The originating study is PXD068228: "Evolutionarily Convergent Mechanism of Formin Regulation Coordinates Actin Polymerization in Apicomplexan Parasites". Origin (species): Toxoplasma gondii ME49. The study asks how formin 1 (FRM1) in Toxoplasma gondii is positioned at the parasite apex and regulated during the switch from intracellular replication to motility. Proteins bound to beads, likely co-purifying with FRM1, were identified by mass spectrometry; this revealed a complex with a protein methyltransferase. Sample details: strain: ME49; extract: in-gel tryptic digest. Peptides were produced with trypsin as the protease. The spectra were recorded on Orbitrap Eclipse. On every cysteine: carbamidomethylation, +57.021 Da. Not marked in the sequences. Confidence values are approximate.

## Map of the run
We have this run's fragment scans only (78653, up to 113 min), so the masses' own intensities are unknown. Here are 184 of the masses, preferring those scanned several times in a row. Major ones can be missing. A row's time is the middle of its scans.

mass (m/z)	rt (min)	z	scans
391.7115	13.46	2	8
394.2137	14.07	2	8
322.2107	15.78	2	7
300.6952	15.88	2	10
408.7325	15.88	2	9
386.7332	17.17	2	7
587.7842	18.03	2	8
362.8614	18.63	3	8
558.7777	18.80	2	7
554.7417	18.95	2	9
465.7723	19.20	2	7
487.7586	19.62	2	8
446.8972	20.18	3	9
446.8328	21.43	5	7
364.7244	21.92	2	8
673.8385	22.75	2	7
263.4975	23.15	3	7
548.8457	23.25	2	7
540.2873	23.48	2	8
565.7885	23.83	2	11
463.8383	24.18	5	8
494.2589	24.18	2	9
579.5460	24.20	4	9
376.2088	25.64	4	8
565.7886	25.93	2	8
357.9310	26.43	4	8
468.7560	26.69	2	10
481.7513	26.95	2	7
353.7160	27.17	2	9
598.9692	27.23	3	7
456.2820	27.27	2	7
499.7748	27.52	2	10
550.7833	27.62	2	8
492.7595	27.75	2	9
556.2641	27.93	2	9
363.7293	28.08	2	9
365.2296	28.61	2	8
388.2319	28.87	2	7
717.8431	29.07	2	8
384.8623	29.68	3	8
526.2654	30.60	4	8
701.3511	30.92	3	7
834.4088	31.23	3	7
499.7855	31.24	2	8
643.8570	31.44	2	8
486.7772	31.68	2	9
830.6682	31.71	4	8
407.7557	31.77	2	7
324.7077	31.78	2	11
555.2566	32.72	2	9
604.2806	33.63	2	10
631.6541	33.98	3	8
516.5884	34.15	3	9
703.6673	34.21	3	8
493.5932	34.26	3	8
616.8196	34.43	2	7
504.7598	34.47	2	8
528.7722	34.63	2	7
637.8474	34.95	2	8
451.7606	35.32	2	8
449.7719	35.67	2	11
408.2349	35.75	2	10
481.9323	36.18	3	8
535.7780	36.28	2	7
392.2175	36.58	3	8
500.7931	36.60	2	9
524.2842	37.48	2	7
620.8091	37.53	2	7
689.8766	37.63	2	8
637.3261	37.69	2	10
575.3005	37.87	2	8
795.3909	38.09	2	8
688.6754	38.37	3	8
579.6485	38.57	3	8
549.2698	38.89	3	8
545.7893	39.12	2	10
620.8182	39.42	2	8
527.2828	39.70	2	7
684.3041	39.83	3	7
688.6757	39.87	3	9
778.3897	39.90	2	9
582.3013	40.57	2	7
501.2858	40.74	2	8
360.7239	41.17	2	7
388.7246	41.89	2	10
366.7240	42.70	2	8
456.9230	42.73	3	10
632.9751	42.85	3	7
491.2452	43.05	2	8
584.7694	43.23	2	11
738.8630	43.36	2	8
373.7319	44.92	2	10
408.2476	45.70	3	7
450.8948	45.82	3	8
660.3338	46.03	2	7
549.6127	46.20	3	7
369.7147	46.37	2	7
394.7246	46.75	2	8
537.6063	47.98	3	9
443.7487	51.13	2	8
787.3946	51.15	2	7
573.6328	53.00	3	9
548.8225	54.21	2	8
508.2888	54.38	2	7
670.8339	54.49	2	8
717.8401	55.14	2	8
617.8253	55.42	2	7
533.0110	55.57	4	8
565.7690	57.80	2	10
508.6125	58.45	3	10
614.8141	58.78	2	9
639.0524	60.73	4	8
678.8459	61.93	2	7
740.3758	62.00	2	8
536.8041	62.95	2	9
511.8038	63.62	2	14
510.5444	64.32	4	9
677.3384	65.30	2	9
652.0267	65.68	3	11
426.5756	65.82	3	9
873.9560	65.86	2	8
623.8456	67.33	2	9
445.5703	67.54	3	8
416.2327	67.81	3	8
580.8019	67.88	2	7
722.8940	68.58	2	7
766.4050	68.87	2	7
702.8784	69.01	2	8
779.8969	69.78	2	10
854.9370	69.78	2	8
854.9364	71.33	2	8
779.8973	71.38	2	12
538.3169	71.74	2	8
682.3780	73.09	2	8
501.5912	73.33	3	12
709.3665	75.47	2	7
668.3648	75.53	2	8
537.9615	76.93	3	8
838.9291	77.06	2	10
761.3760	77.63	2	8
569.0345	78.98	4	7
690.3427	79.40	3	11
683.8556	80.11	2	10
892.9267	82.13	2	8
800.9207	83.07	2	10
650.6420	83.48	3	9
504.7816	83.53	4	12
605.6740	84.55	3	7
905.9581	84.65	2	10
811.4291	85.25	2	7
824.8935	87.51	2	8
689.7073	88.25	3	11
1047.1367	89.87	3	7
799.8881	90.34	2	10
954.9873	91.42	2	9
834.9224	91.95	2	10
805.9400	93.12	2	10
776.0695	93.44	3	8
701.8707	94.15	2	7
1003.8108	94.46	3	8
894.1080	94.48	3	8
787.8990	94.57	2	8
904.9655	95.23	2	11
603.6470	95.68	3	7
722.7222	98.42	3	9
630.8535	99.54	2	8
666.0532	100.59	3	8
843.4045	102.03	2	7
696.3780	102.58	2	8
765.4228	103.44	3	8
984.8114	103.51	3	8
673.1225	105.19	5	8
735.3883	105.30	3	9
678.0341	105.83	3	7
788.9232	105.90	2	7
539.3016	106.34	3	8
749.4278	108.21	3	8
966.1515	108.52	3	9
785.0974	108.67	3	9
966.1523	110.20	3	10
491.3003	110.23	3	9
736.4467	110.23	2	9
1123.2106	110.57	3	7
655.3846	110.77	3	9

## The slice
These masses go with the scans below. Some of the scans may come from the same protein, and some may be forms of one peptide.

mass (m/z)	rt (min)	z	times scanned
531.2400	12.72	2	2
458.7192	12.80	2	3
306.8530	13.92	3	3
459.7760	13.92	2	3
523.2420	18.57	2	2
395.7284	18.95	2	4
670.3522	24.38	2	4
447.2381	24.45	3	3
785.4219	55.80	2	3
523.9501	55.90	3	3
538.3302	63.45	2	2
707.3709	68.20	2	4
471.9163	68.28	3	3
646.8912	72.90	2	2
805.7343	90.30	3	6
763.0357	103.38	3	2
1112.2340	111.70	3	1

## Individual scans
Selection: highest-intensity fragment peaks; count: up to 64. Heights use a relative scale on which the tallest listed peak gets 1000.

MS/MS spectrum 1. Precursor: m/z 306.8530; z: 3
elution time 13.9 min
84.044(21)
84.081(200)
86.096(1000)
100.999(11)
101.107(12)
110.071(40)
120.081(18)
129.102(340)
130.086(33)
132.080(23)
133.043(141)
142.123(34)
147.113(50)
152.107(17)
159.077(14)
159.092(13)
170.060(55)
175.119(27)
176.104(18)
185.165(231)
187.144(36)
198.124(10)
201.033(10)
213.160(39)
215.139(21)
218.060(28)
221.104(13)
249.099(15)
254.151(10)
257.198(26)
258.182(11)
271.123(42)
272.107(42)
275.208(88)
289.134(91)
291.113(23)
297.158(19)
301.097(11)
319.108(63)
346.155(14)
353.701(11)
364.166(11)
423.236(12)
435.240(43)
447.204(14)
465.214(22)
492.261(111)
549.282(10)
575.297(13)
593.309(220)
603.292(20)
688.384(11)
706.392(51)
Peak assignments: K-NH3 immonium (84.081), L/I immonium (86.096), K immonium (101.107), y1-H2O (129.102), y1-NH3 (130.086), C(cam) immonium (133.043), y1 (147.113), internal TG (159.077), a2 (185.165), internal LT-CO (187.144), b2 (213.160), internal LT (215.139), internal GC (218.060), y2-H2O (257.198), y2-NH3 (258.182), y2 (275.208), internal CK (289.134), y5 2+ (297.158), internal TGC-H2O (301.097), internal TGC (319.108), internal GCK (346.155), y6 2+ (353.701), y3 (435.240), internal TGCK (447.204), y4 (492.261), y5-H2O (575.297), y5 (593.309), y6-H2O (688.384), y6 (706.392)
Best hit: IVLTGCKK (0.99)
Source protein: Rhoptry neck protein RON5 (RON5, S8ERS3)

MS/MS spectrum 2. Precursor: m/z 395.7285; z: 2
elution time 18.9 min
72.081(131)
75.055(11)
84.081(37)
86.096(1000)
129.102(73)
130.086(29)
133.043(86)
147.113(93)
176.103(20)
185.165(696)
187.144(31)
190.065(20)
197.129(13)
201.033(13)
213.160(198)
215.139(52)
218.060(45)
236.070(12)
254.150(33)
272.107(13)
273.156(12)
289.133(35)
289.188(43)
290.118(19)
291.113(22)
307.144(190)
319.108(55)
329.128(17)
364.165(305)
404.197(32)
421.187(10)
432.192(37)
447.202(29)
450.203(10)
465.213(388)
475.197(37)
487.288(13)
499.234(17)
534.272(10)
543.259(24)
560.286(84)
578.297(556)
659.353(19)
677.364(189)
Compared with scan 1, the neutral mass is about 128.09 Da lighter. Shared peaks include that scan's b2 and y1. Moved by the same mass: scan 1's y3 to 307.144 (y2 here), y4 to 364.165 (y3 here), y5 to 465.213 (y4 here), y6 to 578.297 (y5 here).
Peak assignments: V immonium (72.081), K-NH3 immonium (84.081), L/I immonium (86.096), y1-H2O (129.102), y1-NH3 (130.086), C(cam) immonium (133.043), y1 (147.113), a2 (185.165), internal LT-CO (187.144), internal GC-CO (190.065), internal LT-H2O (197.129), b2 (213.160), internal LT (215.139), internal GC (218.060), y2-H2O (289.133), y2-NH3 (290.118), y2 (307.144), internal TGC (319.108), y3 (364.165), internal LTGC (432.192), y4-H2O (447.202), y4 (465.213), y5-H2O (560.286), y5 (578.297), y6-H2O (659.353), y6 (677.364)
Best hit: IVLTGCK (0.99)
Source protein: Rhoptry neck protein RON5 (RON5, S8ERS3)

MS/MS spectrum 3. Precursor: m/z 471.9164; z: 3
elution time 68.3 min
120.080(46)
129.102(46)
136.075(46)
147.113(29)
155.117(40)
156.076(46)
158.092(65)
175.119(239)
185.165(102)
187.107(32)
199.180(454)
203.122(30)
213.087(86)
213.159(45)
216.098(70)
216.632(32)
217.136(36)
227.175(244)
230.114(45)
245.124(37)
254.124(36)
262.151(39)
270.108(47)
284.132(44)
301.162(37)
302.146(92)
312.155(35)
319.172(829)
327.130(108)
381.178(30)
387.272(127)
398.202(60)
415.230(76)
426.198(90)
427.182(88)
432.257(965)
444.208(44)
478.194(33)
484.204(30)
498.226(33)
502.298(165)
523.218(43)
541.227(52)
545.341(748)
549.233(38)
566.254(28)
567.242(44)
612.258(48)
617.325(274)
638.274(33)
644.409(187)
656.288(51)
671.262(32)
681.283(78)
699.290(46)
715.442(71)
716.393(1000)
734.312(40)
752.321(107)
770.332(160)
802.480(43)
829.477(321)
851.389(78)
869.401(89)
Peak assignments: y1-NH3 (158.092), y1 (175.119), internal VI-CO (185.165), internal PD (213.087), internal VI (213.159), y4 2+ (216.632), internal ASA (230.114), y2-NH3 (245.124), y2 (262.151), internal GPD (270.108), y3-H2O (301.162), y3-NH3 (302.146), internal PDV (312.155), y3 (319.172), b4 (327.130), a5 (398.202), y4-NH3 (415.230), b5 (426.198), internal PDVD (427.182), y4 (432.257), b6-H2O (523.218), b6 (541.227), y5 (545.341), b7 (612.258), y6 (644.409), b8-H2O (681.283), b8 (699.290), y7 (715.442), b9-H2O (752.321), b9 (770.332), y8 (802.480), b10-H2O (851.389), b10 (869.401)
Best hit: GGPDVDASAVILGSR (0.99)
Source protein: Rhoptry neck protein RON5 (RON5, S8ERS3)
Probably mixed in: ILVDDLVR, 2+, precursor 471.79. Ions: b2 (227.175), y3 (387.272), y4 (502.298), y5 (617.325), y6 (716.393), y7 (829.477)

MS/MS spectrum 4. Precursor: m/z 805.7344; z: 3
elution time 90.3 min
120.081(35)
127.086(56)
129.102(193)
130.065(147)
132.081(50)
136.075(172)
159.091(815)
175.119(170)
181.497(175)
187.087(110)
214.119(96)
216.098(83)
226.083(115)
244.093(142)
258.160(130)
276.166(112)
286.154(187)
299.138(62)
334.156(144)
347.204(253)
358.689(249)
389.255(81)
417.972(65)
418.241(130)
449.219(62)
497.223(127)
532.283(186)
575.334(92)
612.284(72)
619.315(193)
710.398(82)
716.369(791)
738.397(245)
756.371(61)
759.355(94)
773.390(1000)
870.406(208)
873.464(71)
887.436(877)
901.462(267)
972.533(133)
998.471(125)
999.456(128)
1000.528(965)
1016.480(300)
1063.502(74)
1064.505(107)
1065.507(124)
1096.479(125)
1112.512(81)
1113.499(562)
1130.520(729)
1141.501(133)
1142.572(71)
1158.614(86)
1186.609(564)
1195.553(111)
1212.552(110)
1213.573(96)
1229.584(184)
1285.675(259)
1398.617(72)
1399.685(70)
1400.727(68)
Peak assignments: F immonium (120.081), Y immonium (136.075), W immonium (159.091), y1 (175.119), internal VN (214.119), internal NE-CO (216.098), internal NE-H2O (226.083), internal NE (244.093), internal VW-CO (258.160), y2 (276.166), internal VW (286.154), internal FW (334.156), y3 (347.204), y7 2+ (358.689), b3 (389.255), y4 (418.241), internal YVW (449.219), y5 (532.283), b4 (575.334), internal WYYV (612.284), y6 (619.315), a5 (710.398), y7 (716.369), b5 (738.397), y8 (773.390), y9-NH3 (870.406), a6 (873.464), y9 (887.436), b6 (901.462), a7 (972.533), y10-H2O (998.471), y10-NH3 (999.456), b7 (1000.528), y10 (1016.480), y11-H2O (1112.512), y11-NH3 (1113.499), y11 (1130.520), a8 (1158.614), b8 (1186.609), y12-NH3 (1212.552), y12 (1229.584), b9 (1285.675)
Best hit: KLFWYYVWVNENGPSNAATR (0.99)
Source protein: Rhoptry neck protein RON5 (RON5, S8ERS3)

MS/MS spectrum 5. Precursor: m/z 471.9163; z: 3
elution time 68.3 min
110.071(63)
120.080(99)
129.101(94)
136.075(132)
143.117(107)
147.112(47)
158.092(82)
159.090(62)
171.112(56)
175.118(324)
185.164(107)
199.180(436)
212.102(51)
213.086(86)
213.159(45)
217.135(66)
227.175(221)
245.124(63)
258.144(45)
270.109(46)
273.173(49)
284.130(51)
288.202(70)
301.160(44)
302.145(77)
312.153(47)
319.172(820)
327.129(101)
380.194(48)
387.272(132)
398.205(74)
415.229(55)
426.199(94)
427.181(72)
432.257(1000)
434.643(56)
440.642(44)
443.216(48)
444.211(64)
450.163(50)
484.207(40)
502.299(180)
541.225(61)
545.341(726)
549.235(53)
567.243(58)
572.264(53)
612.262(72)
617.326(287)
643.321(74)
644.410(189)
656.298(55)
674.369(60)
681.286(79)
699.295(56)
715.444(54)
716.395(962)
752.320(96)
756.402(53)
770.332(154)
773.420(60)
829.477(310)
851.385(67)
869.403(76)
The same precursor as scan 3 and at about the same time. Recurring here: scan 3's b9, b10, y1, y3, y4, y5, y6 and y7.
Peak assignments: internal AV-CO (143.117), y1-NH3 (158.092), internal AV (171.112), y1 (175.118), internal VI-CO (185.164), b3 (212.102), internal PD (213.086), internal VI (213.159), y2-NH3 (245.124), internal SAV (258.144), internal GPD (270.109), y5 2+ (273.173), y3-H2O (301.160), y3-NH3 (302.145), internal PDV (312.153), y3 (319.172), b4 (327.129), a5 (398.205), y4-NH3 (415.229), b5 (426.199), internal PDVD (427.181), y4 (432.257), b6 (541.225), y5 (545.341), b7 (612.262), y6 (644.410), b8-H2O (681.286), b8 (699.295), y7 (715.444), b9-H2O (752.320), b9 (770.332), b10-H2O (851.385), b10 (869.403)
Best hit: GGPDVDASAVILGSR (0.99)
Source protein: Rhoptry neck protein RON5 (RON5, S8ERS3)
Probably mixed in: ILVDDLVR, 2+, precursor 471.79. Ions: b2 (227.175), y3 (387.272), y4 (502.299), y5 (617.326), y6 (716.395), y7 (829.477)

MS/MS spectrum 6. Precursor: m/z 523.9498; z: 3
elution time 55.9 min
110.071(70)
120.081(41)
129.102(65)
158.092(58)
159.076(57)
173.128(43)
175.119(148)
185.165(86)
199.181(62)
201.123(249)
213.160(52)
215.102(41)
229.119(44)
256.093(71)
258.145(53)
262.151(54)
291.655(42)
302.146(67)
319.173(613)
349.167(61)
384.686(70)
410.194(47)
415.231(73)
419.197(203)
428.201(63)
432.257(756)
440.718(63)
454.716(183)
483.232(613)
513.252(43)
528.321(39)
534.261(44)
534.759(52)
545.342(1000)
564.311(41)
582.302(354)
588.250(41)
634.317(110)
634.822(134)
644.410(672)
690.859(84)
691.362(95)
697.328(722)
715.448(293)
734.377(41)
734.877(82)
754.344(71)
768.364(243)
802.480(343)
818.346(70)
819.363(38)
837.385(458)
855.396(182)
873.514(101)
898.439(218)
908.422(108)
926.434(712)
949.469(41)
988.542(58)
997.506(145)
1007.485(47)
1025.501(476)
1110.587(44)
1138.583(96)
Against scan 3, this peptide measures about 156.10 Da heavier. Recurring here: scan 3's y1, y2, y3, y4, y5, y6, y7 and y8. Moved by the same mass: that scan's b4 to 483.232 (b5 here), b5 to 582.302 (b6 here), b6 to 697.328 (b7 here), b7 to 768.364 (b8 here), b8 to 855.396 (b9 here).
Peak assignments: y1-NH3 (158.092), internal AS (159.076), y1 (175.119), internal VI-CO (185.165), internal VI (213.160), internal DV (215.102), internal SAV (258.145), y2 (262.151), b6 2+ (291.655), y3-NH3 (302.146), y3 (319.173), b7 2+ (349.167), b8 2+ (384.686), y4-NH3 (415.231), b9-H2O 2+ (419.197), b9 2+ (428.201), y4 (432.257), b10-H2O 2+ (454.716), b5 (483.232), b11 2+ (513.252), y5 (545.342), b6 (582.302), y6 (644.410), b7 (697.328), y7 (715.448), b8 (768.364), y8 (802.480), b9-H2O (837.385), b9 (855.396), y9 (873.514), a10 (898.439), b10-H2O (908.422), b10 (926.434), y10 (988.542), a11 (997.506), b11-H2O (1007.485), b11 (1025.501), a12 (1110.587), b12 (1138.583)
Best hit: RGGPDVDASAVILGSR (0.99)
Source protein: Rhoptry neck protein RON5 (RON5, S8ERS3)

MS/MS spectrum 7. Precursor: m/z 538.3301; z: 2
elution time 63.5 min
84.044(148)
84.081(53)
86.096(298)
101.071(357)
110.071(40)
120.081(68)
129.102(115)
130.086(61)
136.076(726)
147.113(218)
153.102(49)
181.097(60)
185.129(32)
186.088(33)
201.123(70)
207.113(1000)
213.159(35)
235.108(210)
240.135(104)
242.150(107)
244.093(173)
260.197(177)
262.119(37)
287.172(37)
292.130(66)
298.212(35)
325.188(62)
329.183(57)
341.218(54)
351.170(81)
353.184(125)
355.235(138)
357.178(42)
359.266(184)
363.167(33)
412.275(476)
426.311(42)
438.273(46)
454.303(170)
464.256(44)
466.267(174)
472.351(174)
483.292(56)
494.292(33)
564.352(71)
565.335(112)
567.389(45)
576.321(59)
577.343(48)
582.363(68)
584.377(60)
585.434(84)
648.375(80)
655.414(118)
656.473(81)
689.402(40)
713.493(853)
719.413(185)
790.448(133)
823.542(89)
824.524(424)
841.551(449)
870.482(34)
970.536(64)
Peak assignments: Q-NH3 immonium (84.044), K-NH3 immonium (84.081), L/I immonium (86.096), Q immonium (101.071), y1-H2O (129.102), y1-NH3 (130.086), Y immonium (136.076), y1 (147.113), internal AL (185.129), internal QG (186.088), a2 (207.113), internal LV (213.159), b2 (235.108), internal GAL (242.150), y2 (260.197), internal YQ (292.130), internal ALL (298.212), internal GALL (355.235), y3 (359.266), b3 (363.167), y4 (472.351), y5 (585.434), y6 (656.473), y7 (713.493), y8-NH3 (824.524), y8 (841.551)
Best hit: AYQGALLVIK (0.99)
Source protein: Rhoptry neck protein RON5 (RON5, S8ERS3)

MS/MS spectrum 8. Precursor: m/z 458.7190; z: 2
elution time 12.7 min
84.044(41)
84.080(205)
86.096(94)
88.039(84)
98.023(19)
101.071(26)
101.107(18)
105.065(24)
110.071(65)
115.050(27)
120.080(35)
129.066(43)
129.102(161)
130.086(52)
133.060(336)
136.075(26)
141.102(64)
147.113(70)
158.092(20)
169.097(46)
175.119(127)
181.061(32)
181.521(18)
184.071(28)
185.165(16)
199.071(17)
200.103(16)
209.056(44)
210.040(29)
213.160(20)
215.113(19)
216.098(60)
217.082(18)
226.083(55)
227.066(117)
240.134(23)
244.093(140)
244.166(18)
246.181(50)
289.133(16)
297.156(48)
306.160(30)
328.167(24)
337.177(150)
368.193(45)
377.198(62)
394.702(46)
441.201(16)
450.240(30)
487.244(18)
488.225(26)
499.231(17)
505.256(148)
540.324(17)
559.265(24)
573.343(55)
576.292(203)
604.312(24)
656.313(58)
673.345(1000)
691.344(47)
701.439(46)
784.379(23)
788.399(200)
Peak assignments: Q-NH3 immonium (84.044), a1 (88.039), Q immonium (101.071), internal PA-CO (141.102), y1-NH3 (158.092), internal PA (169.097), y1 (175.119), internal AQ (200.103), a2 (216.098), b2-H2O (226.083), b2-NH3 (227.066), b2 (244.093), y2-NH3 (289.133), internal QPA (297.156), y2 (306.160), y6 2+ (337.177), internal PAQA (368.193), y3 (377.198), y4-H2O (487.244), y4-NH3 (488.225), internal PAQAM (499.231), y4 (505.256), y5-NH3 (559.265), y5 (576.292), y6-NH3 (656.313), y6 (673.345), y7-NH3 (784.379)
Best hit: DQPAQAMR (0.99)
Source protein: Rhoptry neck protein RON5 (RON5, S8ERS3)

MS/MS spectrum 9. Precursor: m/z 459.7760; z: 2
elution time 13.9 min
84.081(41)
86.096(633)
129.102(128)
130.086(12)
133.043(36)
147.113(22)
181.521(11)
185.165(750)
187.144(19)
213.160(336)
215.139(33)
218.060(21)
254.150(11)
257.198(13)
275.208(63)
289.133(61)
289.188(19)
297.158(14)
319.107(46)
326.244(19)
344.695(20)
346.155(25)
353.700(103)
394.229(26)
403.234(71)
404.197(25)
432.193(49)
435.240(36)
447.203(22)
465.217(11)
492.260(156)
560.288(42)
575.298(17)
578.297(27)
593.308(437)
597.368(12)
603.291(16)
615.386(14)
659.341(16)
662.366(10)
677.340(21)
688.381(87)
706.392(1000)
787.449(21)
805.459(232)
The same neutral mass as scan 1, in a different charge state and at about the same time. Recurring here: scan 1's y1, y2, y3, y4, y5, y5 2+, y6 and y6 2+.
Peak assignments: K-NH3 immonium (84.081), L/I immonium (86.096), y1-H2O (129.102), y1-NH3 (130.086), C(cam) immonium (133.043), y1 (147.113), a2 (185.165), internal LT-CO (187.144), b2 (213.160), internal LT (215.139), internal GC (218.060), y2-H2O (257.198), y2 (275.208), internal CK (289.133), y5 2+ (297.158), internal TGC (319.107), b3 (326.244), y6-H2O 2+ (344.695), internal GCK (346.155), y6 2+ (353.700), y7-H2O 2+ (394.229), y7 2+ (403.234), internal LTGC (432.193), y3 (435.240), internal TGCK (447.203), y4 (492.260), y5-H2O (575.298), y5 (593.308), y6-H2O (688.381), y6 (706.392), y7-H2O (787.449), y7 (805.459)
Best hit: IVLTGCKK (0.99)
Source protein: Rhoptry neck protein RON5 (RON5, S8ERS3)

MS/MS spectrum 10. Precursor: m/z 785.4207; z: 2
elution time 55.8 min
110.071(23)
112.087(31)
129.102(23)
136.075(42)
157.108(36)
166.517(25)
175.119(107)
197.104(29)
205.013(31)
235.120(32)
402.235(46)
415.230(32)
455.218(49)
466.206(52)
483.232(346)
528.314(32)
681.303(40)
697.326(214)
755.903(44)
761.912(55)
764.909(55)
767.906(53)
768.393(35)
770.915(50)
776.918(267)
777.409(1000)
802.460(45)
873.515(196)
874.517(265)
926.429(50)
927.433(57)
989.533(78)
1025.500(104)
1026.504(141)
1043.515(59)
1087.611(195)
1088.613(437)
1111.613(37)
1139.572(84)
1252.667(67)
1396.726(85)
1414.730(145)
The same neutral mass as scan 6, in a different charge state and at about the same time. The peaks in common include that scan's b5, b7, b10, b11, y1 and y9.
Peak assignments: R-NH3 immonium (112.087), y1-H2O (157.108), y1 (175.119), b2-NH3 (197.104), y4-NH3 (415.230), b5-NH3 (466.206), b5 (483.232), y5-NH3 (528.314), b7 (697.326), y9 (873.515), b10 (926.429), b10 iso1 (927.433), b11 (1025.500), y11 (1087.611)
Best hit: RGGPDVDASAVILGSR (0.90)
Source protein: Rhoptry neck protein RON5 (RON5, S8ERS3)

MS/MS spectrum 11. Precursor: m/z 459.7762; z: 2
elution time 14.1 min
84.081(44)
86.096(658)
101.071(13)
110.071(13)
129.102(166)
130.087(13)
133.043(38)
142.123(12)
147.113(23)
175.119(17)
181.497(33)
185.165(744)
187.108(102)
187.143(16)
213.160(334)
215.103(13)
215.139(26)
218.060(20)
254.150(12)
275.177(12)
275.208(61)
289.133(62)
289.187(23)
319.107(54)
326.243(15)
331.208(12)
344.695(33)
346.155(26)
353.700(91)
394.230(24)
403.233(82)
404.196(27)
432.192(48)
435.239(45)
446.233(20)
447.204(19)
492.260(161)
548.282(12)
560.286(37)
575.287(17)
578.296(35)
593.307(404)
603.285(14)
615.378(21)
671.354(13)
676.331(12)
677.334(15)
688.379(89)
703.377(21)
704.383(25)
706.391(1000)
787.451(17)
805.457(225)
Same precursor as scan 9 and at about the same time. The peaks in common include scan 9's y2, y3, y4, y5, y6, y6 2+, y7 and y7 2+.
Peak assignments: K-NH3 immonium (84.081), L/I immonium (86.096), y1-H2O (129.102), y1-NH3 (130.087), C(cam) immonium (133.043), y1 (147.113), a2 (185.165), internal LT-CO (187.143), b2 (213.160), internal LT (215.139), internal GC (218.060), y2 (275.208), internal CK (289.133), internal TGC (319.107), b3 (326.243), y6-H2O 2+ (344.695), internal GCK (346.155), y6 2+ (353.700), y7-H2O 2+ (394.230), y7 2+ (403.233), internal LTGC (432.192), y3 (435.239), internal TGCK (447.204), y4 (492.260), y5 (593.307), y6-H2O (688.379), y6 (706.391), y7-H2O (787.451), y7 (805.457)
Best hit: IVLTGCKK (0.99)
Source protein: Rhoptry neck protein RON5 (RON5, S8ERS3)

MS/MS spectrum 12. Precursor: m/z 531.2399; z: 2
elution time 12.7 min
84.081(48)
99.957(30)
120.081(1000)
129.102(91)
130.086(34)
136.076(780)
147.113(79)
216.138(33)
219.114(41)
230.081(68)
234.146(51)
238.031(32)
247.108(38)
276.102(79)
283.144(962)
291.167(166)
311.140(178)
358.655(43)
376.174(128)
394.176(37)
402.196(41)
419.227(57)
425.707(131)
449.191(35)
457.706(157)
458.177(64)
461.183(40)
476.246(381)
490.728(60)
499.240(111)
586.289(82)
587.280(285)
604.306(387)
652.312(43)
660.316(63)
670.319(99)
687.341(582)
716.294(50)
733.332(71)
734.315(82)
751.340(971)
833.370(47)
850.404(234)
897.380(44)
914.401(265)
Peak assignments: K-NH3 immonium (84.081), F immonium (120.081), y1-H2O (129.102), y1-NH3 (130.086), Y immonium (136.076), y1 (147.113), y2 (234.146), internal M[Oxidation]Q (276.102), a2 (283.144), y3 (291.167), b2 (311.140), y7 2+ (376.174), b3-CH4SO (394.176), y4-NH3 (402.196), y4 (419.227), y8-CH4SO 2+ (425.707), y8-NH3 2+ (449.191), y8 2+ (457.706), b3 (458.177), internal M[Oxidation]QGQ (461.183), y5 (476.246), precursor-CH4SO 2+ (499.240), y6-H2O (586.289), y6-NH3 (587.280), y6 (604.306), y7-CH4SO (687.341), y7-H2O (733.332), y7-NH3 (734.315), y7 (751.340), y8-CH4SO (850.404), y8-NH3 (897.380), y8 (914.401)
Best hit: FYM[Oxidation]QGQGSK (0.99)
Source protein: Rhoptry neck protein RON5 (RON5, S8ERS3)

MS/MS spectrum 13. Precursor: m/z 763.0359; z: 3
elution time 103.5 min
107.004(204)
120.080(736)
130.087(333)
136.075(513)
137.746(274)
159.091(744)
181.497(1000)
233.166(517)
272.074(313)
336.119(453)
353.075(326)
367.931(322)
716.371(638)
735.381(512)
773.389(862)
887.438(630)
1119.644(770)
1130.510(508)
Against scan 4, the neutral mass is about 128.10 Da lighter. The peaks in common include scan 4's y7, y8, y9 and y11.
Peak assignments: F immonium (120.080), Y immonium (136.075), W immonium (159.091), a2 (233.166), y7 (716.371), y8 (773.389), y9 (887.438), y11 (1130.510)
Best hit: LFWYYVWVNENGPSNAATR (0.60)
Source protein: Rhoptry neck protein RON5 (RON5, S8ERS3), if the peptide is right

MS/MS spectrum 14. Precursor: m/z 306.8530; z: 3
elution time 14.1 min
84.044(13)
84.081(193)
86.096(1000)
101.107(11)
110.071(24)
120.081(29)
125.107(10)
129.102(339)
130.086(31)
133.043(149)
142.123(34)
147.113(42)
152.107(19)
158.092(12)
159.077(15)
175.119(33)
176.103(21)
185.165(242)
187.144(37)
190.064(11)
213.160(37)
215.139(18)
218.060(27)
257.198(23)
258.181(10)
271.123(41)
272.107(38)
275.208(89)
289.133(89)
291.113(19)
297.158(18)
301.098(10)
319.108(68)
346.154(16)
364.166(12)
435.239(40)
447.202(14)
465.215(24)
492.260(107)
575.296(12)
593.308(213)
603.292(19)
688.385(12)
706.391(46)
The same precursor as scan 1 and at about the same time. Recurring here: scan 1's b2, y1, y2, y3, y4, y5, y5 2+ and y6.
Peak assignments: K-NH3 immonium (84.081), L/I immonium (86.096), K immonium (101.107), y1-H2O (129.102), y1-NH3 (130.086), C(cam) immonium (133.043), y1 (147.113), internal TG (159.077), a2 (185.165), internal LT-CO (187.144), internal GC-CO (190.064), b2 (213.160), internal LT (215.139), internal GC (218.060), y2-H2O (257.198), y2-NH3 (258.181), y2 (275.208), internal CK (289.133), y5 2+ (297.158), internal TGC-H2O (301.098), internal TGC (319.108), internal GCK (346.154), y3 (435.239), internal TGCK (447.202), y4 (492.260), y5-H2O (575.296), y5 (593.308), y6-H2O (688.385), y6 (706.391)
Best hit: IVLTGCKK (0.99)
Source protein: Rhoptry neck protein RON5 (RON5, S8ERS3)

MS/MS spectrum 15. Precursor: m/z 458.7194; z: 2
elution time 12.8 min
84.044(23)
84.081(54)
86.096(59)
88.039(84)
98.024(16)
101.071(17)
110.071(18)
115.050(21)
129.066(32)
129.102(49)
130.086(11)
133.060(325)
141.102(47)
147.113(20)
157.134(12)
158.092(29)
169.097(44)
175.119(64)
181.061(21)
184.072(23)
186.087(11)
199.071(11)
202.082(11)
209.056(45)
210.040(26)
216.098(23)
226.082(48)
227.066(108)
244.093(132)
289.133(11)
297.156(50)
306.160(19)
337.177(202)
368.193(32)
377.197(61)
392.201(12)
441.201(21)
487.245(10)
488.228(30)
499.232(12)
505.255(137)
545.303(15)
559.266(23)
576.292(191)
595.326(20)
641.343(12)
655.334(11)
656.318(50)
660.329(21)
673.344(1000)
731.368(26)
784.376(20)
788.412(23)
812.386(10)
The same precursor as scan 8 and at about the same time. Shared peaks include that scan's b2, y1, y2, y3, y4, y5, y6 and y6 2+.
Peak assignments: Q-NH3 immonium (84.044), a1 (88.039), Q immonium (101.071), internal PA-CO (141.102), y1-NH3 (158.092), internal PA (169.097), y1 (175.119), a2 (216.098), b2-H2O (226.082), b2-NH3 (227.066), b2 (244.093), y2-NH3 (289.133), internal QPA (297.156), y2 (306.160), y6 2+ (337.177), internal PAQA (368.193), y3 (377.197), y4-H2O (487.245), y4-NH3 (488.228), internal PAQAM (499.232), y4 (505.255), y5-NH3 (559.266), y5 (576.292), y6-NH3 (656.318), y6 (673.344), y7-NH3 (784.376)
Best hit: DQPAQAMR (0.99)
Source protein: Rhoptry neck protein RON5 (RON5, S8ERS3)

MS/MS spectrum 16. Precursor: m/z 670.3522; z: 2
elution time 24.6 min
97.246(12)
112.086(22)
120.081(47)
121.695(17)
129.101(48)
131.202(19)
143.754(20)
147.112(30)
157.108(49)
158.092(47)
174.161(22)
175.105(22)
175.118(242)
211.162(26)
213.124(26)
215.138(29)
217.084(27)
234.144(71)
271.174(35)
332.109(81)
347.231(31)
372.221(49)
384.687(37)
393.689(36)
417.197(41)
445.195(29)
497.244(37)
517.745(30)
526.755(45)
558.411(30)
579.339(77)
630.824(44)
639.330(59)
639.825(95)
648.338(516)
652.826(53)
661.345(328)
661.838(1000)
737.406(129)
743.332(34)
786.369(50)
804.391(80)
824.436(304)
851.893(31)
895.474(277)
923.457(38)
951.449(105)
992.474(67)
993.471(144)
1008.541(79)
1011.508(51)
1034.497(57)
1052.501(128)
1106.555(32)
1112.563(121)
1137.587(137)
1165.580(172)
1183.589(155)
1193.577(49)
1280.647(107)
Peak assignments: R-NH3 immonium (112.086), F immonium (120.081), y1-H2O (157.108), y1-NH3 (158.092), y1 (175.118), internal TI (215.138), y2-NH3 (271.174), y3-NH3 (372.221), b8-H2O 2+ (393.689), b5-H2O (497.244), b10-H2O 2+ (517.745), b10 2+ (526.755), precursor-H2O 2+ (661.345), precursor-NH3 2+ (661.838), b8-H2O (786.369), b8 (804.391), a9 (923.457), b9 (951.449), y9 (1011.508), b10-H2O (1034.497), b10 (1052.501), y10 (1112.563), a11 (1137.587), b11 (1165.580), y11 (1183.589)
Best hit: RATGESTTFTIR (0.99)
Source protein: Rhoptry neck protein RON5 (RON5, S8ERS3)

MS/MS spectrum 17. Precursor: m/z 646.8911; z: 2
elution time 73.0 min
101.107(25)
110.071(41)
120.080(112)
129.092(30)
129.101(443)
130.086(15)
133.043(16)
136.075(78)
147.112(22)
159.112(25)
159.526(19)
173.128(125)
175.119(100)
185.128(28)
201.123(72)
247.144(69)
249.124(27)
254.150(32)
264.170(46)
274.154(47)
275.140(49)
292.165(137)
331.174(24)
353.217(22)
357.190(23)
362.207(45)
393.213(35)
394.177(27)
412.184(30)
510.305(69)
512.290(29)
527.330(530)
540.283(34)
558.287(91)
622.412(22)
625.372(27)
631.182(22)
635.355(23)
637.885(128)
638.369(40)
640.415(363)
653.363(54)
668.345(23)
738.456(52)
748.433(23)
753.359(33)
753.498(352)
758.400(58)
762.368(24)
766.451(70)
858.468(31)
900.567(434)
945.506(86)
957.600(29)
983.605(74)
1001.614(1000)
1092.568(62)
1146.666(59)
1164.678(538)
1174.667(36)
Peak assignments: a1 (101.107), F immonium (120.080), Y immonium (136.075), y1 (175.119), internal TF (249.124), internal PGV (254.150), y5 2+ (264.170), b2-H2O (274.154), b2-NH3 (275.140), b2 (292.165), internal PGVV (353.217), internal TFL (362.207), b3 (393.213), internal YTF-H2O (394.177), internal YTF (412.184), b9 2+ (510.305), a4 (512.290), y5 (527.330), b4 (540.283), a5 (625.372), b5-H2O (635.355), precursor-H2O 2+ (637.885), y6 (640.415), b5 (653.363), a6 (738.456), b6-H2O (748.433), y7 (753.498), b6 (766.451), y8 (900.567), y9-H2O (983.605), y9 (1001.614), y10-H2O (1146.666), y10 (1164.678)
Best hit: KYTFLLPGVVR (0.99)
Source protein: Rhoptry neck protein RON5 (RON5, S8ERS3)

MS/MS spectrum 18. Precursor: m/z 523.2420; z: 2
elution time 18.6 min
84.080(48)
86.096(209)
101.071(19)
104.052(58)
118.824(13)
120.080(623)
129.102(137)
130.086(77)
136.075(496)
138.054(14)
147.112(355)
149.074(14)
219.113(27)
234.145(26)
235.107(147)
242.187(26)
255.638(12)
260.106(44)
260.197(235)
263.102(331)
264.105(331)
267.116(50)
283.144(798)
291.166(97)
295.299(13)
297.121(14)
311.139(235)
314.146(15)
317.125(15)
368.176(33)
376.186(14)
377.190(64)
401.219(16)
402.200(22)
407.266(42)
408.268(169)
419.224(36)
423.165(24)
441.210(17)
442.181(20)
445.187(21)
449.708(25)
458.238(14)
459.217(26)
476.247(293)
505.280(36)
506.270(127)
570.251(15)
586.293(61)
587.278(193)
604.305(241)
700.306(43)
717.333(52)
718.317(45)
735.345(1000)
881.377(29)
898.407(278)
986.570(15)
Against scan 12, the neutral mass is about 16.00 Da lighter. Shared peaks include scan 12's b2, y1, y2, y3, y4, y5 and y6. Moved by the same mass, divided by the ion's charge: that scan's b3 to 442.181, y7 to 735.345, y7 2+ to 368.176, y8 to 898.407, y8 2+ to 449.708.
Peak assignments: K-NH3 immonium (84.080), Q immonium (101.071), M immonium (104.052), F immonium (120.080), y1-H2O (129.102), y1-NH3 (130.086), Y immonium (136.075), y1 (147.112), y2 (234.145), internal MQ (260.106), a2 (283.144), y3 (291.166), b2 (311.139), internal QGQ (314.146), internal MQG (317.125), y7 2+ (368.176), y4-NH3 (402.200), y4 (419.224), b3 (442.181), internal MQGQ (445.187), y8 2+ (449.708), y5-H2O (458.238), y5-NH3 (459.217), y5 (476.247), y6-H2O (586.293), y6-NH3 (587.278), y6 (604.305), y7-H2O (717.333), y7-NH3 (718.317), y7 (735.345), y8 (898.407)
Best hit: FYMQGQGSK (0.99)
Source protein: Rhoptry neck protein RON5 (RON5, S8ERS3)

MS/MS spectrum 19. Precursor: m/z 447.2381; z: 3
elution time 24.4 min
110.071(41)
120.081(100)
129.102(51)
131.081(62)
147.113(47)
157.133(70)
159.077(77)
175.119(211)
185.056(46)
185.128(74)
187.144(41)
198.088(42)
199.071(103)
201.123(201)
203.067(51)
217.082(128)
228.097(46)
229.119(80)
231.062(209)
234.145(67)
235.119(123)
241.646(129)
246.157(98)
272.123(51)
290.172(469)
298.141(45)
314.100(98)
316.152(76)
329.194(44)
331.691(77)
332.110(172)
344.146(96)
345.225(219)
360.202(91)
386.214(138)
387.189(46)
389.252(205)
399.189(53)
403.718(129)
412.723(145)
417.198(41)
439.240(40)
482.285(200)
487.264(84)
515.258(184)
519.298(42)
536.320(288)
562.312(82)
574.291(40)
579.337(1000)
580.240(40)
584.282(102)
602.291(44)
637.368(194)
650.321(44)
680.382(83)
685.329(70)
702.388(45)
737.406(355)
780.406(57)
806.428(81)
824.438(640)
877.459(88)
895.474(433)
Peak assignments: F immonium (120.081), y1 (175.119), b3 (329.194), b4 (386.214), y3 (389.252), a5 (487.264), b5 (515.258), y4-NH3 (519.298), y4 (536.320), b11-H2O 2+ (574.291), b6-H2O (584.282), b6 (602.291), y5 (637.368), b7-H2O (685.329)
Best hit: RATGESTTFTIR (0.99)
Source protein: Rhoptry neck protein RON5 (RON5, S8ERS3)
Probably mixed in: TNDLASGTPHVAR, 3+, precursor 446.90. Ions: y2 (246.157), y3 (345.225), y4 (482.285), y5 (579.337), y6 (680.382), y7 (737.406), y8 (824.438), y9 (895.474)

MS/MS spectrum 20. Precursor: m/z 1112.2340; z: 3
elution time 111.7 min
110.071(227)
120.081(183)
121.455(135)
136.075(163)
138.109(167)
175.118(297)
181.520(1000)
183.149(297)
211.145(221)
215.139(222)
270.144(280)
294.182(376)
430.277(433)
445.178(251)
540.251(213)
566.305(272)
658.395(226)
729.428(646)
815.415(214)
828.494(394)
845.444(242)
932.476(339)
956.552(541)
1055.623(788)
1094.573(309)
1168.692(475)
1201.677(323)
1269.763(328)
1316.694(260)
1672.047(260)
Peak assignments: H immonium (110.071), Y immonium (136.075), y1 (175.118), internal PL-CO (183.149), internal PL (211.145), internal LT (215.139), b3-H2O (270.144), y4 (430.277), y6 (658.395), y7 (729.428), y8 (828.494), y9 (956.552), y10 (1055.623), y11 (1168.692), y12 (1269.763)
Best hit: SSLEAYM[Oxidation]NHLQATYDDPLTIVQVALDLAAR (0.90)
Source protein: Rhoptry neck protein RON5 (RON5, S8ERS3)

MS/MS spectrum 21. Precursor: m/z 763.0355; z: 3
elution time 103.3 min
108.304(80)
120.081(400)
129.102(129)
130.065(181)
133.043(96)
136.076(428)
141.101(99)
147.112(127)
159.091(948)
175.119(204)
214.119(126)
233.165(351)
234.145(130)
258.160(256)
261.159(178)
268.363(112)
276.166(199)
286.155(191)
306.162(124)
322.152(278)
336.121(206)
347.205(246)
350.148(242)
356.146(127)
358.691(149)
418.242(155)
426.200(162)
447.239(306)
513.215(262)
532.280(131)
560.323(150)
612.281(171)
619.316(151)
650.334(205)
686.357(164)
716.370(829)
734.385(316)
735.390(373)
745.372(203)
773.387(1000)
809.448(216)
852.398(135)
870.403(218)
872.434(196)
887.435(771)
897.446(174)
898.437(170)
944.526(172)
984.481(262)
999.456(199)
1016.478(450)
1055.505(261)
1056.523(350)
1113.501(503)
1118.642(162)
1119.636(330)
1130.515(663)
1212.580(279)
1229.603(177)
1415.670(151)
Relative to scan 4, the neutral mass is about 128.10 Da lighter. Recurring here: scan 4's y6, y7, y7 2+, y8, y9, y10, y11 and y12. Moved by the same mass: that scan's b3 to 261.159 (b2 here), b4 to 447.239 (b3 here), b7 to 872.434 (b6 here).
Peak assignments: F immonium (120.081), Y immonium (136.076), W immonium (159.091), y1 (175.119), internal VN (214.119), a2 (233.165), y2-H2O (258.160), b2 (261.159), y2 (276.166), internal VW (286.155), y3 (347.205), internal WY (350.148), y7 2+ (358.691), y4 (418.242), internal YYV (426.200), b3 (447.239), internal WYY (513.215), y5 (532.280), internal WYYV (612.281), y6 (619.316), y7 (716.370), y8 (773.387), y9-NH3 (870.403), b6 (872.434), y9 (887.435), y10-NH3 (999.456), y10 (1016.478), y11-NH3 (1113.501), y11 (1130.515), y12 (1229.603), y13 (1415.670)
Best hit: LFWYYVWVNENGPSNAATR (0.99)
Source protein: Rhoptry neck protein RON5 (RON5, S8ERS3)

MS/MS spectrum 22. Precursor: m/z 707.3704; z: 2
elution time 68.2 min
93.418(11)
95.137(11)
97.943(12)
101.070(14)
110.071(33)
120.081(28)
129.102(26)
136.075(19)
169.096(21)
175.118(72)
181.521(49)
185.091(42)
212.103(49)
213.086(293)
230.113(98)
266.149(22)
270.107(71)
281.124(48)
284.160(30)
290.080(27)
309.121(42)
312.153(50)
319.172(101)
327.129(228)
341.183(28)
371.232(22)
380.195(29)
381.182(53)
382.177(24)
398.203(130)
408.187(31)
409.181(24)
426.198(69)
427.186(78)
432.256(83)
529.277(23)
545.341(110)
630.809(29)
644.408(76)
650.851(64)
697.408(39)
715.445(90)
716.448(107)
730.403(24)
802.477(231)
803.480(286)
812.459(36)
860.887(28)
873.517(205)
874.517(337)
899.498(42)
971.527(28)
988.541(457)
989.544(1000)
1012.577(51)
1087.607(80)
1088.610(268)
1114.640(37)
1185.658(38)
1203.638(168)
The same neutral mass as scan 5, in a different charge state and at about the same time. Recurring here: that scan's b4, b5, y1, y3, y4, y5, y6 and y7.
Peak assignments: y1 (175.118), b3 (212.103), internal ASA (230.113), internal GPD (270.107), b4-H2O (309.121), internal PDV (312.153), y3 (319.172), b4 (327.129), a5 (398.203), b5-H2O (408.187), b5 (426.198), y4 (432.256), y5 (545.341), y6 (644.408), y7 (715.445), y8 (802.477), y9 (873.517), y10 (988.541), y11 (1087.607)
Best hit: GGPDVDASAVILGSR (0.99)
Source protein: Rhoptry neck protein RON5 (RON5, S8ERS3)

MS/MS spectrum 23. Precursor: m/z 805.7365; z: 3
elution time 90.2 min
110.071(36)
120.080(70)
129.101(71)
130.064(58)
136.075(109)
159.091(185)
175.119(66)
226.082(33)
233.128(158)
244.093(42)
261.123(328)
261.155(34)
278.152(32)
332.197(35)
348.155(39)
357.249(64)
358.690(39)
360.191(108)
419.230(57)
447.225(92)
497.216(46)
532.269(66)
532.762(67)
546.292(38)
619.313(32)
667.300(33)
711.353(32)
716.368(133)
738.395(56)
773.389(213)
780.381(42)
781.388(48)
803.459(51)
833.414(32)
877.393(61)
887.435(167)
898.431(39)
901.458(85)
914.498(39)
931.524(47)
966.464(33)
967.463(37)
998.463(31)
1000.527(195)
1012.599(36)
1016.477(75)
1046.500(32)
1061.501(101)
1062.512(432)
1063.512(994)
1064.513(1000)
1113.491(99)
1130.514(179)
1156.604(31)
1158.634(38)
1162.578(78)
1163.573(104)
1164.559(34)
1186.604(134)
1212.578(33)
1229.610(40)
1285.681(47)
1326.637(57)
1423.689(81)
Same precursor as scan 4 and at about the same time. Shared peaks include that scan's y1, y6, y7, y7 2+, y8, y9, y10 and y11.
Peak assignments: F immonium (120.080), Y immonium (136.075), W immonium (159.091), y1 (175.119), y7 2+ (358.690), internal FWY (497.216), y6 (619.313), y7 (716.368), b5 (738.395), y8 (773.389), y9 (887.435), b6 (901.458), y10-H2O (998.463), b7 (1000.527), y10 (1016.477), b18-H2O 2+ (1061.501), y11-NH3 (1113.491), y11 (1130.514), b8 (1186.604), y12-NH3 (1212.578), b9 (1285.681)
Best hit: KLFWYYVWVNENGPSNAATR (0.99)
Source protein: Rhoptry neck protein RON5 (RON5, S8ERS3)

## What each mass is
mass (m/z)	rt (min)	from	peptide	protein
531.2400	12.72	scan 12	FYM[Oxidation]QGQGSK	RON5
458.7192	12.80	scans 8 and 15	DQPAQAMR	RON5
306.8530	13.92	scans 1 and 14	IVLTGCKK	RON5
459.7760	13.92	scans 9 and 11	IVLTGCKK	RON5
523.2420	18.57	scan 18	FYMQGQGSK	RON5
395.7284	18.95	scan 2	IVLTGCK	RON5
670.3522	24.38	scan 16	RATGESTTFTIR	RON5
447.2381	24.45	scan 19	RATGESTTFTIR	RON5
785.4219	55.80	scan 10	RGGPDVDASAVILGSR	RON5
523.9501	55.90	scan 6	RGGPDVDASAVILGSR	RON5
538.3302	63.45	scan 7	AYQGALLVIK	RON5
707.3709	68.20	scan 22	GGPDVDASAVILGSR	RON5
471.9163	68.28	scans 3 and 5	GGPDVDASAVILGSR	RON5
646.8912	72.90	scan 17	KYTFLLPGVVR	RON5
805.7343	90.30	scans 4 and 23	KLFWYYVWVNENGPSNAATR	RON5
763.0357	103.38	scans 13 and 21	LFWYYVWVNENGPSNAATR	RON5
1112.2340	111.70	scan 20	SSLEAYM[Oxidation]NHLQATYDDPLTIVQVALDLAAR	RON5

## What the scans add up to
- Scans 1, 2, 3, 4, 5, 6, 7, 8, 9, 10, 11, 12, 14, 15, 16, 17, 18, 19, 20, 21, 22 and 23: 12 peptides of Rhoptry neck protein RON5 (RON5, S8ERS3). These scans cover residues 1054-1063, 1077-1085, 1122-1159, 1186-1215, 1224-1231, 1238-1249 and 1331-1346 of its 1702 residues. Scan 13 may belong here too.